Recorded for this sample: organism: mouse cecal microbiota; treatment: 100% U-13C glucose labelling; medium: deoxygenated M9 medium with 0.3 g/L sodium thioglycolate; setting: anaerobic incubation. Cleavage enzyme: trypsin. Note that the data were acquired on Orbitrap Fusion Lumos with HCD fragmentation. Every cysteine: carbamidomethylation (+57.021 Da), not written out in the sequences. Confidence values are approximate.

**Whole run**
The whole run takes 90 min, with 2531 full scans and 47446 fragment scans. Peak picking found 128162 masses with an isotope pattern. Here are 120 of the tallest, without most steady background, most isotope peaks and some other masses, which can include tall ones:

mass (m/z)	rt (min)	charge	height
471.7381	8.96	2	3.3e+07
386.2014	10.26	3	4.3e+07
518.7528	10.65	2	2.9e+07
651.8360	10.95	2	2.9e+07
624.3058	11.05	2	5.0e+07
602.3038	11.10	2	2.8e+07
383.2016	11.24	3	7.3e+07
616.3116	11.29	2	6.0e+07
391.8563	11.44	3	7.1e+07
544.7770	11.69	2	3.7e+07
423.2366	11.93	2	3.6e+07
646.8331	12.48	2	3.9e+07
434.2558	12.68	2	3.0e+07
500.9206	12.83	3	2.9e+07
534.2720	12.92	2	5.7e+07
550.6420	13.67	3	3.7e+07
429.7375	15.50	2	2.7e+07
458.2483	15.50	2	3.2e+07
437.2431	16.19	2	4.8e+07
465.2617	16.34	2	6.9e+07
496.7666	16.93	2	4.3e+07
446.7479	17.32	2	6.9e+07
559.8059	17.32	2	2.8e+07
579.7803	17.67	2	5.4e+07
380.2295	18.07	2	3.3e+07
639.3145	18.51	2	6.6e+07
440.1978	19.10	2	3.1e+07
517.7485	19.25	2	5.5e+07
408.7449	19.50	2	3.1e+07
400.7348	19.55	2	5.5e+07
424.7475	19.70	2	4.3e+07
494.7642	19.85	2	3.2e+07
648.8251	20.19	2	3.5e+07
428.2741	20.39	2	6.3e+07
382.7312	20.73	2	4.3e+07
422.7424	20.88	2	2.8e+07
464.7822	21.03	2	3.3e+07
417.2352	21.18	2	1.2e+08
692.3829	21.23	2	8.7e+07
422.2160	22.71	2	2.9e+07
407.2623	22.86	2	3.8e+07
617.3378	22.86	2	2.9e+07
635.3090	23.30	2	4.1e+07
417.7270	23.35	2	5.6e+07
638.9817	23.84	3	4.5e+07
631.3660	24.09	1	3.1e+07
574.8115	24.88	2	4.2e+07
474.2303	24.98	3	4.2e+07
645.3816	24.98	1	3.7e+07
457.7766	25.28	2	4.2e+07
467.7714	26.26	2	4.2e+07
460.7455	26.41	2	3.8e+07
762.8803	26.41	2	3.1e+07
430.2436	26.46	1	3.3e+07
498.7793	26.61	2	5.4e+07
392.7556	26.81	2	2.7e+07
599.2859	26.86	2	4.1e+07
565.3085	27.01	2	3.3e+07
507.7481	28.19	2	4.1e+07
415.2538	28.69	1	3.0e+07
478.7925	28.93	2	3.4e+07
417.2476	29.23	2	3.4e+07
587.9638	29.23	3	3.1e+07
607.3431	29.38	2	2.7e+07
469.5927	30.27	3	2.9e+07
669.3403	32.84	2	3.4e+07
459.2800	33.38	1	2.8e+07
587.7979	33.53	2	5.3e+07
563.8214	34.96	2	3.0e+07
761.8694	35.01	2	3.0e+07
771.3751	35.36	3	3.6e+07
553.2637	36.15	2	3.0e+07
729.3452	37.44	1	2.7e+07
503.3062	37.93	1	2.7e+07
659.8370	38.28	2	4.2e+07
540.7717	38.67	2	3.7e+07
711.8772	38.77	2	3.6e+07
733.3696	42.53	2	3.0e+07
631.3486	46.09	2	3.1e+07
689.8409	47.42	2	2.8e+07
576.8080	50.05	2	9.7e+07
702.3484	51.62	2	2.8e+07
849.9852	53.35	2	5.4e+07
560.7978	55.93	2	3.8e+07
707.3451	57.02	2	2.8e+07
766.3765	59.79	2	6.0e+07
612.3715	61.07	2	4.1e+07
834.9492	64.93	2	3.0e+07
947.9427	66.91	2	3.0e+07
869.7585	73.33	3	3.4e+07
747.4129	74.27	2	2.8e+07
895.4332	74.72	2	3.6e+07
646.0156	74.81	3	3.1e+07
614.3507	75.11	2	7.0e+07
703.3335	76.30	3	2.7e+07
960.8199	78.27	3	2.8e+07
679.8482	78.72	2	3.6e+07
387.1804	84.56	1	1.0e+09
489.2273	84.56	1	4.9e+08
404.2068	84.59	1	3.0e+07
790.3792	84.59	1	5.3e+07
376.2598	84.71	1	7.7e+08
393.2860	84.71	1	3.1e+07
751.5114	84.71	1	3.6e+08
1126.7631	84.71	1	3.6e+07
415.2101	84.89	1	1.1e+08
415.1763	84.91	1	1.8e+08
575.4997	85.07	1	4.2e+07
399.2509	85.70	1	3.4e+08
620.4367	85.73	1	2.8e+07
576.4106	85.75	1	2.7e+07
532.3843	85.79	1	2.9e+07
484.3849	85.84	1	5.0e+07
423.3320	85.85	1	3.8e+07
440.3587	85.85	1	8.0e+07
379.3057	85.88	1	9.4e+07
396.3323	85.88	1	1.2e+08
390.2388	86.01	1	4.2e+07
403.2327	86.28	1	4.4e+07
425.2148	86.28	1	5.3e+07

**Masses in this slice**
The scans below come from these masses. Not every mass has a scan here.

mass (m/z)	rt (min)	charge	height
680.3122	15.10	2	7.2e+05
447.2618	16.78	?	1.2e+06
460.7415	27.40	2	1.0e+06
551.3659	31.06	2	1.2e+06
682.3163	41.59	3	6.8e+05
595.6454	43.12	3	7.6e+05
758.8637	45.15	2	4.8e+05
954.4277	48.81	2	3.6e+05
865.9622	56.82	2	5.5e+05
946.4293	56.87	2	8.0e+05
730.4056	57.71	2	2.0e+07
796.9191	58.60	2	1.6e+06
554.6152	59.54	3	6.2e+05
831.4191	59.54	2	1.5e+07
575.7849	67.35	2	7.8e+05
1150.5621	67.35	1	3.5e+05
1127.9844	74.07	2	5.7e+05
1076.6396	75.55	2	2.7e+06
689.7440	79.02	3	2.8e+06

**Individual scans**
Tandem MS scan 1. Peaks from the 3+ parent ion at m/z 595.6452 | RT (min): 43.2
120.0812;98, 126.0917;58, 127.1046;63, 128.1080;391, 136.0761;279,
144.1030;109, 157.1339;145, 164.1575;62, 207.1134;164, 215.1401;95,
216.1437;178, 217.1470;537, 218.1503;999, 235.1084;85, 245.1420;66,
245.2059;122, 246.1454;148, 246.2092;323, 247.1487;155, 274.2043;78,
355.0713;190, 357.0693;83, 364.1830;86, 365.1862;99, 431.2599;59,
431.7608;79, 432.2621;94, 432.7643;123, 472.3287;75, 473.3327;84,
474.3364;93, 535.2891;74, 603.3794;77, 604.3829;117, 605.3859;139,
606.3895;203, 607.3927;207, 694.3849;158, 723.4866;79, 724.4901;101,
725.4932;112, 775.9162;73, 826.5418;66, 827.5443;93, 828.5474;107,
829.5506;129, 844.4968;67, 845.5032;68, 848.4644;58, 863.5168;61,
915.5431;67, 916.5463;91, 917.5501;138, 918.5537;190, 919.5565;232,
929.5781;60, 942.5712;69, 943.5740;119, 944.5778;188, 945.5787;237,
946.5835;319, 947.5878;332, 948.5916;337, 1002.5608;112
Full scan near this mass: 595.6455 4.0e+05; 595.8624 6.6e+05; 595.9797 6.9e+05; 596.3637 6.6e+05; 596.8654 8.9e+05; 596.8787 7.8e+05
Proposed sequence: AYYPISEIGAGKPGFSK, fairly confident
Peaks accounted for: 535.2891 [y5] | 848.4644 [y9] | 694.3849 [y14^2+] | 775.9162 [y15^2+] | 235.1084 [b2] | 207.1134 [a2] | 120.0812 [imm F] | 136.0761 [imm Y]

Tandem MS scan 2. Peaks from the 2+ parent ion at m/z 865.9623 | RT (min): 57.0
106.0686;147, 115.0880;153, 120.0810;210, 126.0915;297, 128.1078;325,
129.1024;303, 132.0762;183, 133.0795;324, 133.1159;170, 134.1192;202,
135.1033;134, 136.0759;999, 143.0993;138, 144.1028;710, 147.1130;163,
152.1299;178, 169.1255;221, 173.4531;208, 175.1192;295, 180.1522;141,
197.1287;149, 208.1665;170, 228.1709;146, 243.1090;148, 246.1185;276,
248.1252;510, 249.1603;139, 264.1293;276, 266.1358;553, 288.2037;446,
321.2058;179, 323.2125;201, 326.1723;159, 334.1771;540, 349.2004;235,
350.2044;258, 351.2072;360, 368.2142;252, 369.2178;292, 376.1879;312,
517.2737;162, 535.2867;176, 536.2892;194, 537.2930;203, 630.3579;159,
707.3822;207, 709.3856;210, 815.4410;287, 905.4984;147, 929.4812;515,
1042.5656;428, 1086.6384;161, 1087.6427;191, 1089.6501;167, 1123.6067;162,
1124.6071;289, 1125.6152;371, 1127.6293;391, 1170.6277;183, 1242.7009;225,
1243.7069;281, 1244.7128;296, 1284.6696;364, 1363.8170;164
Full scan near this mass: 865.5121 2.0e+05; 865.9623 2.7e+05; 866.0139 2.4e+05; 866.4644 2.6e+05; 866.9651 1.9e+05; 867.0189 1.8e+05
Proposed sequence: IGYINQLNGQINDLR, confident
Peaks accounted for: 175.1192 [y1] | 288.2037 [y2] | 517.2737 [y4] | 630.3579 [y5] | 815.4410 [y7] | 929.4812 [y8] | 1042.5656 [y9] | 1170.6277 [y10] | 1284.6696 [y11] | 334.1771 [b3] | 136.0759 [imm Y]

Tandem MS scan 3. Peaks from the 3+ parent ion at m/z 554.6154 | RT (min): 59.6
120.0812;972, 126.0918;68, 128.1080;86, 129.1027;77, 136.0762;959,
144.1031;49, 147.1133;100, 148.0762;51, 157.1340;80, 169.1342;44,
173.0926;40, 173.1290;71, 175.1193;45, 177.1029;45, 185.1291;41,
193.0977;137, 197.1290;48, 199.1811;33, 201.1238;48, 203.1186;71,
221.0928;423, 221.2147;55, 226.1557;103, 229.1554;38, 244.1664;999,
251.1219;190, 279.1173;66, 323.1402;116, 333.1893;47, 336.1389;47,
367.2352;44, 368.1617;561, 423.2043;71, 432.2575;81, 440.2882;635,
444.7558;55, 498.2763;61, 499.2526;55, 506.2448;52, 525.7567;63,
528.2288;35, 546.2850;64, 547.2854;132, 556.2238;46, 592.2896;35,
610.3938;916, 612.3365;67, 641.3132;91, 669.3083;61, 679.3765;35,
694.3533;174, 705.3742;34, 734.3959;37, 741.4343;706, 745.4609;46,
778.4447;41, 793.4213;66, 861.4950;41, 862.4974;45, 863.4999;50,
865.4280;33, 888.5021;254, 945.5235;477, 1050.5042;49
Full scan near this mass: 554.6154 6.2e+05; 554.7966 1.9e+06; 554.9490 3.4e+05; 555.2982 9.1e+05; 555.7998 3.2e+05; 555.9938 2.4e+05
Proposed sequence: IAGEQLPCVFDVSAR, confident
Peaks accounted for: 175.1193 [y1] | 333.1893 [y3] | 432.2575 [y4] | 547.2854 [y5] | 694.3533 [y6] | 793.4213 [y7] | 1050.5042 [y9] | 525.7567 [y9^2+] | 185.1291 [b2] | 499.2526 [b5] | 612.3365 [b6] | 157.1340 [a2] | 120.0812 [imm F]
Apparently also in the isolation window: YGFMGIPVPK/2 at m/z 554.80, with 147.1133 [y1] | 221.0928 [b2] | 244.1664 [y2] | 368.1617 [b3] | 440.2882 [y4] | 556.2238 [b5] | 610.3938 [y6] | 669.3083 [b6] | 741.4343 [y7] | 865.4280 [b8] | 888.5021 [y8] | 945.5235 [y9]

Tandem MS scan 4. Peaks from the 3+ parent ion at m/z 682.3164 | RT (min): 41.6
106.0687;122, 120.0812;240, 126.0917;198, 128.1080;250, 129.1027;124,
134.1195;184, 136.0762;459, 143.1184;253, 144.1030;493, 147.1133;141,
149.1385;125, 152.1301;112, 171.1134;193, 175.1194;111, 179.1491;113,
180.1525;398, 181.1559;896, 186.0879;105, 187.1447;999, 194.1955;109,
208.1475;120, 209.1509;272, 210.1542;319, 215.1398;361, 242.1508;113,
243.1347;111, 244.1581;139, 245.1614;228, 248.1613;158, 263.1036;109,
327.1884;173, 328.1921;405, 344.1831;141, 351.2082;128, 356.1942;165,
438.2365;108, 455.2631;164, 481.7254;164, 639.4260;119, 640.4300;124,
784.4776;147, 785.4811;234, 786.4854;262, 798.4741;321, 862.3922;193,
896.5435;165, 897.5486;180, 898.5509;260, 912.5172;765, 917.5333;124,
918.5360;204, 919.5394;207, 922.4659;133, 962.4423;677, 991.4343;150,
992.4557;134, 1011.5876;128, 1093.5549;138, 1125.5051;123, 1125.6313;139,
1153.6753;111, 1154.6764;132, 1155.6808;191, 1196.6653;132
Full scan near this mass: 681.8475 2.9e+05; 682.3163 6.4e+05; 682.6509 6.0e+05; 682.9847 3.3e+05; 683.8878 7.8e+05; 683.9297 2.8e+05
Proposed sequence: TIEITCTTYPYADMHTK, fairly confident
Peaks accounted for: 147.1133 [y1] | 248.1613 [y2] | 962.4423 [y8] | 481.7254 [y8^2+] | 1125.5051 [y9] | 215.1398 [b2] | 344.1831 [b3] | 129.1027 [y1-18] | 187.1447 [a2] | 136.0762 [imm Y]

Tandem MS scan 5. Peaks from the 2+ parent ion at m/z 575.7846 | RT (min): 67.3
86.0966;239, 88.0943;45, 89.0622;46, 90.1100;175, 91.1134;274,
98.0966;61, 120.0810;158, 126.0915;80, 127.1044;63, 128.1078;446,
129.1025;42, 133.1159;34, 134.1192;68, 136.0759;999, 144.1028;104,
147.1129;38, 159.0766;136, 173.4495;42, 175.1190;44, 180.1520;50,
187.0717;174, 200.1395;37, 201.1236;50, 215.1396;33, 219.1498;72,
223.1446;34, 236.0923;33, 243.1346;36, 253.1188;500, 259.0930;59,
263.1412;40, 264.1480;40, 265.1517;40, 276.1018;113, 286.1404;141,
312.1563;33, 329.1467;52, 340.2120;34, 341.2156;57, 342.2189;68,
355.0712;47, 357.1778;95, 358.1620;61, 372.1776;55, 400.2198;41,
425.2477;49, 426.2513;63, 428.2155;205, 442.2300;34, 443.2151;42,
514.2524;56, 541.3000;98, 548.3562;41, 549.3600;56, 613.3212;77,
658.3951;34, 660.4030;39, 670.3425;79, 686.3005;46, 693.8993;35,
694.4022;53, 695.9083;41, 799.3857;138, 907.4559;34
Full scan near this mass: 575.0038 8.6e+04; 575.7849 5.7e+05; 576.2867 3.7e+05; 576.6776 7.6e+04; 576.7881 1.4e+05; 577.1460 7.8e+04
Proposed sequence: DAVAAIEEVYA, confident
Peaks accounted for: 253.1188 [y2] | 187.0717 [b2] | 286.1404 [b3] | 357.1778 [b4] | 428.2155 [b5] | 541.3000 [b6] | 670.3425 [b7] | 799.3857 [b8] | 159.0766 [a2] | 400.2198 [a5] | 215.1396 [internal IE-28] | 243.1346 [internal IE] | 259.0930 [internal EE] | 263.1412 [internal VY] | 358.1620 [internal EEV] | 372.1776 [internal IEE] | 443.2151 [internal AIEE] | 86.0966 [imm L/I] | 136.0759 [imm Y]

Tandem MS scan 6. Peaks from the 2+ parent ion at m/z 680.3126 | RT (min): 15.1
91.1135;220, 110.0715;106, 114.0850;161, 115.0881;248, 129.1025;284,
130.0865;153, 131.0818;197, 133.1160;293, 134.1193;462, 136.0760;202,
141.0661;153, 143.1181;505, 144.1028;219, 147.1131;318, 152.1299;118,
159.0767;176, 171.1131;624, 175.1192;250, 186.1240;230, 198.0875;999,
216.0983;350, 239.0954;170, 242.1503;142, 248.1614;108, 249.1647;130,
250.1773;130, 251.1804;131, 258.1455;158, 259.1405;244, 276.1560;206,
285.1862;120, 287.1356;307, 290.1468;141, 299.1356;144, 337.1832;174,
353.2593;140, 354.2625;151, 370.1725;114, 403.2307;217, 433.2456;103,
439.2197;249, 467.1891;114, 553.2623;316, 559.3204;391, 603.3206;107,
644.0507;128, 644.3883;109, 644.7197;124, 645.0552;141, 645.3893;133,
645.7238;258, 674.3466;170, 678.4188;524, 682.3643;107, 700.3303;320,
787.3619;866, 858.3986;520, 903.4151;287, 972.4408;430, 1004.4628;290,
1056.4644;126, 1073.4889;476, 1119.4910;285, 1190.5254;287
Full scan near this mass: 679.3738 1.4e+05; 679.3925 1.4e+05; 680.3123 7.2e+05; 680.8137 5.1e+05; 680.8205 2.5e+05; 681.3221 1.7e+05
Proposed sequence: ASGATNASFNYEK, confident
Peaks accounted for: 147.1131 [y1] | 276.1560 [y2] | 439.2197 [y3] | 553.2623 [y4] | 700.3303 [y5] | 787.3619 [y6] | 858.3986 [y7] | 972.4408 [y8] | 1073.4889 [y9] | 159.0767 [b2] | 216.0983 [b3] | 287.1356 [b4] | 129.1025 [y1-18] | 130.0865 [y1-17] | 258.1455 [y2-18] | 1056.4644 [y9-17] | 141.0661 [b2-18] | 198.0875 [b3-18] | 370.1725 [b5-18] | 131.0818 [a2] | 259.1405 [a4] | 136.0760 [imm Y]

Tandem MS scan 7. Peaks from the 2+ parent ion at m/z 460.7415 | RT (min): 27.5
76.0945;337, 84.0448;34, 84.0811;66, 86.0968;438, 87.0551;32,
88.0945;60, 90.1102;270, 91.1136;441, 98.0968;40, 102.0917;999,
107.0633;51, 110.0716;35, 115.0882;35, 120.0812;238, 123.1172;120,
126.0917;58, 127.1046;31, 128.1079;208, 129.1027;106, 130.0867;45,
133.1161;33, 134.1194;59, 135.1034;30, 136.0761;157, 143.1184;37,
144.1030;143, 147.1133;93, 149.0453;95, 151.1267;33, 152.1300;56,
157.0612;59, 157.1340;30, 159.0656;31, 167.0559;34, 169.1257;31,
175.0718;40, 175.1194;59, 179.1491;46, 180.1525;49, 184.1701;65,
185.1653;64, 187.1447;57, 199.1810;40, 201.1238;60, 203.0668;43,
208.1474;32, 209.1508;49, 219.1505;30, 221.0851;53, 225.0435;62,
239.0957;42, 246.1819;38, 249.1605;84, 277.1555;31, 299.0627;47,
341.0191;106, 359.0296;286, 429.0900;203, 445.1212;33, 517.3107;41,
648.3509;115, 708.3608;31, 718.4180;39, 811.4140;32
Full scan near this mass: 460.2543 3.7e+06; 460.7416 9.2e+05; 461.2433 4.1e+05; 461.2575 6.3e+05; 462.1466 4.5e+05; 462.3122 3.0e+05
Proposed sequence: SDDMLIVK, fairly confident
Peaks accounted for: 147.1133 [y1] | 246.1819 [y2] | 718.4180 [y6] | 203.0668 [b2] | 129.1027 [y1-18] | 130.0867 [y1-17] | 175.0718 [a2] | 84.0811 [imm K-17] | 86.0968 [imm L/I]

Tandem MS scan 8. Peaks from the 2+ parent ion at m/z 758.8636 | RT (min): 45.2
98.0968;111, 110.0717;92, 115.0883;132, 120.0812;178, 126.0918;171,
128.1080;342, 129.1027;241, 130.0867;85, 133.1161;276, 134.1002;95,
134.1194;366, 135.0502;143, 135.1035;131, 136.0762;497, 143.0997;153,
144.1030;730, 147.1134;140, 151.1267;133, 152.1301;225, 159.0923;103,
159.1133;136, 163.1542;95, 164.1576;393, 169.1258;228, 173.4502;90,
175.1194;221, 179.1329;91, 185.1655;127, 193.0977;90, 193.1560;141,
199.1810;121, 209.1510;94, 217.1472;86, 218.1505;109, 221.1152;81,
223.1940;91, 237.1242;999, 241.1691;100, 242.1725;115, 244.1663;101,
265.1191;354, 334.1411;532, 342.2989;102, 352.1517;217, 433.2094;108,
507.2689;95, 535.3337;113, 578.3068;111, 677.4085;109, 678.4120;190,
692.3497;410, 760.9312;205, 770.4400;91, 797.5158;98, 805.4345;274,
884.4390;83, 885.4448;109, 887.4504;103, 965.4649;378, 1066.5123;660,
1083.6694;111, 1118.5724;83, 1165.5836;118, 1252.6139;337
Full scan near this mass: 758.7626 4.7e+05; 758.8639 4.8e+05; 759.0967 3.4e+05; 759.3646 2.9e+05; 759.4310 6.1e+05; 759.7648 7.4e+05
Proposed sequence: TYSVTCINANAFR, confident
Peaks accounted for: 175.1194 [y1] | 507.2689 [y4] | 578.3068 [y5] | 692.3497 [y6] | 805.4345 [y7] | 965.4649 [y8] | 1066.5123 [y9] | 1165.5836 [y10] | 1252.6139 [y11] | 265.1191 [b2] | 352.1517 [b3] | 334.1411 [b3-18] | 433.2094 [b4-18] | 237.1242 [a2] | 120.0812 [imm F] | 136.0762 [imm Y]

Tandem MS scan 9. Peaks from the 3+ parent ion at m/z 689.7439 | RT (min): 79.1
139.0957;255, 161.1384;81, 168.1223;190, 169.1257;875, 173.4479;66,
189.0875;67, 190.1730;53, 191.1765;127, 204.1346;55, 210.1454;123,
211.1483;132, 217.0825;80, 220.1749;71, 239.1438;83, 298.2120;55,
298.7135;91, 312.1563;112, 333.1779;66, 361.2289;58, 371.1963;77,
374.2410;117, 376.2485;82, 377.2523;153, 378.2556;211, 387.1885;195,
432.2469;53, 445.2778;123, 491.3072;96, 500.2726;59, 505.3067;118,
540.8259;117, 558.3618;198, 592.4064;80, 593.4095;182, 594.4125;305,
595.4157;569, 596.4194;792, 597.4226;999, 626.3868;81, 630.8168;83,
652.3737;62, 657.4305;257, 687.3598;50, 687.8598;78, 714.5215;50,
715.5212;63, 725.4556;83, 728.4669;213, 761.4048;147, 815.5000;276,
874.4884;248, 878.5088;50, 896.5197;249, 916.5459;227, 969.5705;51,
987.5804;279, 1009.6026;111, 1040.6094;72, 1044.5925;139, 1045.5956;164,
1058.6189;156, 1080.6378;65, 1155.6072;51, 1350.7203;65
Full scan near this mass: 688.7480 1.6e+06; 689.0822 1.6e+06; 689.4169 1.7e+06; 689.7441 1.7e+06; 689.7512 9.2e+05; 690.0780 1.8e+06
Proposed sequence: IGLGSVVVGNIAATSAVIAGAVK, confident
Peaks accounted for: 374.2410 [y4] | 445.2778 [y5] | 558.3618 [y6] | 657.4305 [y7] | 728.4669 [y8] | 815.5000 [y9] | 916.5459 [y10] | 987.5804 [y11] | 1058.6189 [y12] | 626.3868 [b7] | 725.4556 [b8] | 896.5197 [b10] | 1009.6026 [b11] | 1080.6378 [b12] | 969.5705 [y11-18] | 1040.6094 [y12-18] | 878.5088 [b10-18] | 298.2120 [internal VVV]

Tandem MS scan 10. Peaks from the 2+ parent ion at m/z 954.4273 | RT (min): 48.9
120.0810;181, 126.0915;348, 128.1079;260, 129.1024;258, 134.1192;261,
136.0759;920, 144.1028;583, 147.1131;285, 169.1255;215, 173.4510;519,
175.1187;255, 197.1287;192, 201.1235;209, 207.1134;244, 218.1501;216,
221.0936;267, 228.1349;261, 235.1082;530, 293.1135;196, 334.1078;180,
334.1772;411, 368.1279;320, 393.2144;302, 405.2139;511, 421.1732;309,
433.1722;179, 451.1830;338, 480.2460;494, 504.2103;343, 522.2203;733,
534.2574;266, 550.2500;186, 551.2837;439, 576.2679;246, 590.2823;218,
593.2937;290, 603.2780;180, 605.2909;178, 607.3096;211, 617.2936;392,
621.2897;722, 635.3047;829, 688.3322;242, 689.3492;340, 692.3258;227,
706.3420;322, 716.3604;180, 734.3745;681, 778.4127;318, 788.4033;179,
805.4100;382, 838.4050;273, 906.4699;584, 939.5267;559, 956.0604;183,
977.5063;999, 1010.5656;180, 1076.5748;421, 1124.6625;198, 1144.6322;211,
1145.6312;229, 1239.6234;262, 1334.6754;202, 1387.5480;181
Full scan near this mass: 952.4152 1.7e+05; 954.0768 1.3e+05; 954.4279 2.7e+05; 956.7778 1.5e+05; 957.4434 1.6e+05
Proposed sequence: YGM(ox)EGDYVAGANIAGFEK, confident
Peaks accounted for: 147.1131 [y1] | 480.2460 [y4] | 551.2837 [y5] | 778.4127 [y7] | 906.4699 [y9] | 977.5063 [y10] | 1076.5748 [y11] | 706.3420 [y14^2+] | 221.0936 [b2] | 368.1279 [b3] | 129.1024 [y1-18] | 405.2139 [y3-18] | 534.2574 [y5-17] | 433.1722 [b4-64] | 228.1349 [internal VAG] | 334.1078 [internal GM(ox)E] | 334.1772 [internal YVA] | 120.0810 [imm F] | 136.0759 [imm Y]

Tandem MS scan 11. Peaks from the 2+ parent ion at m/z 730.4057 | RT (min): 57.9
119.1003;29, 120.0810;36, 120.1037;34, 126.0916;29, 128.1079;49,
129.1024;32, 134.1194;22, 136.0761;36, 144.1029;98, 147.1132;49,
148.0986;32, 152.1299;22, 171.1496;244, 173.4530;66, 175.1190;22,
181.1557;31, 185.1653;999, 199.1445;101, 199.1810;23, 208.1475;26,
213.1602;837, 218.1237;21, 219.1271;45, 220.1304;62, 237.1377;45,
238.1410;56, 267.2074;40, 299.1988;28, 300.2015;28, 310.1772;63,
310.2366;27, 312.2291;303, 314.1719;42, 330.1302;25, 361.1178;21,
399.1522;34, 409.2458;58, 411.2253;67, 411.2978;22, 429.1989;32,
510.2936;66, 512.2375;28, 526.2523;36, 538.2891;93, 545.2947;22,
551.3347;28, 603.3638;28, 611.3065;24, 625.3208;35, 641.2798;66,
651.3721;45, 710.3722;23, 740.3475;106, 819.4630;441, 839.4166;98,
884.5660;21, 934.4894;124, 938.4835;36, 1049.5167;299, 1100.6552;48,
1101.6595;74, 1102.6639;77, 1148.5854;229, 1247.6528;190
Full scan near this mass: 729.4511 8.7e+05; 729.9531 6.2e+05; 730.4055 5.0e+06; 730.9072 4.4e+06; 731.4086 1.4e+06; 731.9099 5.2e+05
Proposed sequence: VIVVDDPALEVYK, confident
Peaks accounted for: 147.1132 [y1] | 310.1772 [y2] | 409.2458 [y3] | 538.2891 [y4] | 651.3721 [y5] | 819.4630 [y7] | 934.4894 [y8] | 1049.5167 [y9] | 1148.5854 [y10] | 1247.6528 [y11] | 213.1602 [b2] | 312.2291 [b3] | 411.2978 [b4] | 129.1024 [y1-18] | 185.1653 [a2] | 171.1496 [internal VV-28] | 199.1445 [internal VV] | 314.1719 [internal VVD] | 330.1302 [internal VDD] | 399.1522 [internal DDPA] | 411.2253 [internal PALE] | 429.1989 [internal VVDD] | 510.2936 [internal PALEV] | 136.0761 [imm Y]

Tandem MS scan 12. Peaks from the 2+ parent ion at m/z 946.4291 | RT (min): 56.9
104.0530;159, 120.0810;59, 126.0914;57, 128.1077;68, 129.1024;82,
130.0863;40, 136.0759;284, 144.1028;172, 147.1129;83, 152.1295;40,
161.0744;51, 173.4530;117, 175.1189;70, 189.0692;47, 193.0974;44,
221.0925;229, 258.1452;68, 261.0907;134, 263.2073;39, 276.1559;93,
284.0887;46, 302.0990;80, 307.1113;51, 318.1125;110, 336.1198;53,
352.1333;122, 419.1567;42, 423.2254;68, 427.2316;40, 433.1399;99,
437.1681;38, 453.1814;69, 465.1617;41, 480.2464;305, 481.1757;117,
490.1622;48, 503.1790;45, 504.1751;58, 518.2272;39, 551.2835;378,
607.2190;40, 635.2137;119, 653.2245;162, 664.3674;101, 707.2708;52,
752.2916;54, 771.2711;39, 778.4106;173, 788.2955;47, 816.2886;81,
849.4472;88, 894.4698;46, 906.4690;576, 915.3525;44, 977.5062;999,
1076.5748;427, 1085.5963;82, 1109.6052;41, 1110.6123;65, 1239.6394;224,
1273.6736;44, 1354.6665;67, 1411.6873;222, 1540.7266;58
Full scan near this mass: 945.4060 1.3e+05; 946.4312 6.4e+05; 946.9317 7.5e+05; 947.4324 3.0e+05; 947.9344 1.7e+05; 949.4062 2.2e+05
Against scan 10, this peptide measures about 16.00 Da lighter. The peaks in common include scan 10's b2, y1, y4, y5, y7, y9, y10 and y11. Shifted by that mass: that scan's b3 to 352.1333.
Proposed sequence: YGMEGDYVAGANIAGFEK, confident
Peaks accounted for: 147.1129 [y1] | 276.1559 [y2] | 423.2254 [y3] | 480.2464 [y4] | 551.2835 [y5] | 664.3674 [y6] | 778.4106 [y7] | 849.4472 [y8] | 906.4690 [y9] | 977.5062 [y10] | 1076.5748 [y11] | 1239.6394 [y12] | 1354.6665 [y13] | 1411.6873 [y14] | 1540.7266 [y15] | 221.0925 [b2] | 352.1333 [b3] | 481.1757 [b4] | 653.2245 [b6] | 816.2886 [b7] | 915.3525 [b8] | 129.1024 [y1-18] | 130.0863 [y1-17] | 258.1452 [y2-18] | 635.2137 [b6-18] | 193.0974 [a2] | 453.1814 [a4] | 788.2955 [a7] | 161.0744 [internal GM-28] | 189.0692 [internal GM] | 261.0907 [internal ME] | 284.0887 [internal EGD-18] | 302.0990 [internal EGD] | 318.1125 [internal GME] | 336.1198 [internal GDY] | 433.1399 [internal MEGD] | 465.1617 [internal EGDY] | 104.0530 [imm M] | 120.0810 [imm F] | 136.0759 [imm Y]

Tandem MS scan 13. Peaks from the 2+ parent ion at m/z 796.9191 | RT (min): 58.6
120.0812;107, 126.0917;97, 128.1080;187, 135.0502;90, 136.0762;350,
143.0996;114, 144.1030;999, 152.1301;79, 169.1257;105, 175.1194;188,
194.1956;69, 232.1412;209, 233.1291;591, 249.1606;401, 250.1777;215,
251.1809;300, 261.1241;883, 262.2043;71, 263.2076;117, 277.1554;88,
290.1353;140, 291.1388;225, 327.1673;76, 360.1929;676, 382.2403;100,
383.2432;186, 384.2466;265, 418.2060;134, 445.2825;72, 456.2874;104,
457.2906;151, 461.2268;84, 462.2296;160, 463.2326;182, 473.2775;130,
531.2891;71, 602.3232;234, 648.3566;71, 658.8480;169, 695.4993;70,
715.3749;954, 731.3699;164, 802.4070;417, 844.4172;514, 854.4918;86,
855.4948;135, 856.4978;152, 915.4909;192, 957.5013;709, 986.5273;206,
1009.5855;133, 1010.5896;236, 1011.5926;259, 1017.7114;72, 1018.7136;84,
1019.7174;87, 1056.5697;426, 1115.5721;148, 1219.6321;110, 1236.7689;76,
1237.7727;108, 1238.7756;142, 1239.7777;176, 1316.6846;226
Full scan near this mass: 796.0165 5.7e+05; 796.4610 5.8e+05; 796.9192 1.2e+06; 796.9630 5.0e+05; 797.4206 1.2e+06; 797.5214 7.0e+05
Proposed sequence: YIPYVIEPSLGADR, leaning or YLPYVIEPSLGADR, doubtful
Peaks accounted for under the best match: 175.1194 [y1] | 418.2060 [y4] | 531.2891 [y5] | 715.3749 [y7] | 844.4172 [y8] | 957.5013 [y9] | 1056.5697 [y10] | 1219.6321 [y11] | 1316.6846 [y12] | 658.8480 [y12^2+] | 277.1554 [b2] | 249.1606 [a2] | 360.1929 [internal PYV] | 473.2775 [internal IPYV] | 602.3232 [internal PYVIE] | 136.0762 [imm Y]

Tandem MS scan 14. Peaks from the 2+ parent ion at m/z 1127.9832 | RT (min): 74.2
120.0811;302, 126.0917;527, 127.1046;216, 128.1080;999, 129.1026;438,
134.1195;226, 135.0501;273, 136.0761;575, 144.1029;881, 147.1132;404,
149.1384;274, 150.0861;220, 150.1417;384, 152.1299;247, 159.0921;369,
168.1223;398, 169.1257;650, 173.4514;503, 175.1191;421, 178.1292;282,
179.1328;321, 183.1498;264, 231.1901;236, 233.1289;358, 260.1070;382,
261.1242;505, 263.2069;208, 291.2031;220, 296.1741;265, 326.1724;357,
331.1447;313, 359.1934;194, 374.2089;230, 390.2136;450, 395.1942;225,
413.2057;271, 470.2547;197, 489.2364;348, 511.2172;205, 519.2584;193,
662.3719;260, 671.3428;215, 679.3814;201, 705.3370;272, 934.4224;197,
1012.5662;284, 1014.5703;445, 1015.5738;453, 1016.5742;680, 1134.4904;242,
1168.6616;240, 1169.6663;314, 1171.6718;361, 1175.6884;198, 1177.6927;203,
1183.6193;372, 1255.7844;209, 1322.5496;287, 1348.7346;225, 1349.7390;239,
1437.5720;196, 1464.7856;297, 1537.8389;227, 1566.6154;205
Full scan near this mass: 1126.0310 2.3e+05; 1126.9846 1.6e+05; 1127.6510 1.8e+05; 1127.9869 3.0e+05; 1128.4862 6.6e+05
Proposed sequence: YPIDSIEDGMAENDWEGWK, confident
Peaks accounted for: 147.1132 [y1] | 390.2136 [y3] | 519.2584 [y4] | 705.3370 [y5] | 1134.4904 [y9] | 1322.5496 [y11] | 1437.5720 [y12] | 1566.6154 [y13] | 261.1242 [b2] | 374.2089 [b3] | 489.2364 [b4] | 129.1026 [y1-18] | 671.3428 [b6-18] | 233.1289 [a2] | 260.1070 [internal GMA] | 326.1724 [internal PID] | 413.2057 [internal PIDS] | 136.0761 [imm Y] | 159.0921 [imm W]

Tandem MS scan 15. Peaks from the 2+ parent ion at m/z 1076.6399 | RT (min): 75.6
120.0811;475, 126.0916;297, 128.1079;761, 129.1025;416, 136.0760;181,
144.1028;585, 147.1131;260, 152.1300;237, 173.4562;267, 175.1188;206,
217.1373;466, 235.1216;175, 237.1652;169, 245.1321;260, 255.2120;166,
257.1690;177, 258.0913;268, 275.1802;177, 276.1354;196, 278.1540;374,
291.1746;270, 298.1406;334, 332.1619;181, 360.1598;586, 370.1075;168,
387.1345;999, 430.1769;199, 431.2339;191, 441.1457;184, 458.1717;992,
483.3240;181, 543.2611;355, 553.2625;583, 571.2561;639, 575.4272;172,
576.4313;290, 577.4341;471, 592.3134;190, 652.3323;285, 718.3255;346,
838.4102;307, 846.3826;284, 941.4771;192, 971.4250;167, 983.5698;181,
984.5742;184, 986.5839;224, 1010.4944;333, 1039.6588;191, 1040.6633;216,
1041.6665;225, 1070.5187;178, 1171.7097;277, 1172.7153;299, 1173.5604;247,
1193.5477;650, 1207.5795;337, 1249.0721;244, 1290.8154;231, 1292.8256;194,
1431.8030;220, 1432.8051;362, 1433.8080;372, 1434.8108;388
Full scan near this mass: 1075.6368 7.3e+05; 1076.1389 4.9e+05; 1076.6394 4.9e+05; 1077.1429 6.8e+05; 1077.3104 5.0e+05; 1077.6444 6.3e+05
Proposed sequence: no reliable match

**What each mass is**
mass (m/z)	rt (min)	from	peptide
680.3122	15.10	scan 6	ASGATNASFNYEK
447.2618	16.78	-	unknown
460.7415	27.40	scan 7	SDDMLIVK
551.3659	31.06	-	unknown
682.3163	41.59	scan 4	TIEITCTTYPYADMHTK
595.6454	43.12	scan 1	AYYPISEIGAGKPGFSK
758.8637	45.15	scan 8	TYSVTCINANAFR
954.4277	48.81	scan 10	YGM(ox)EGDYVAGANIAGFEK
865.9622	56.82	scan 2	IGYINQLNGQINDLR
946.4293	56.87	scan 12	YGMEGDYVAGANIAGFEK
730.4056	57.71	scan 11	VIVVDDPALEVYK
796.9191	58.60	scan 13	YIPYVIEPSLGADR (I or L uncertain)
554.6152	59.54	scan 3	IAGEQLPCVFDVSAR
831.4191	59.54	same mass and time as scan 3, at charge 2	IAGEQLPCVFDVSAR
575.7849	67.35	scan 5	DAVAAIEEVYA
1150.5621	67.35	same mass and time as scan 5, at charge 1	DAVAAIEEVYA
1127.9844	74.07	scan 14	YPIDSIEDGMAENDWEGWK
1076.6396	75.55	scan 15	unknown
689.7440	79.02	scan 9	IGLGSVVVGNIAATSAVIAGAVK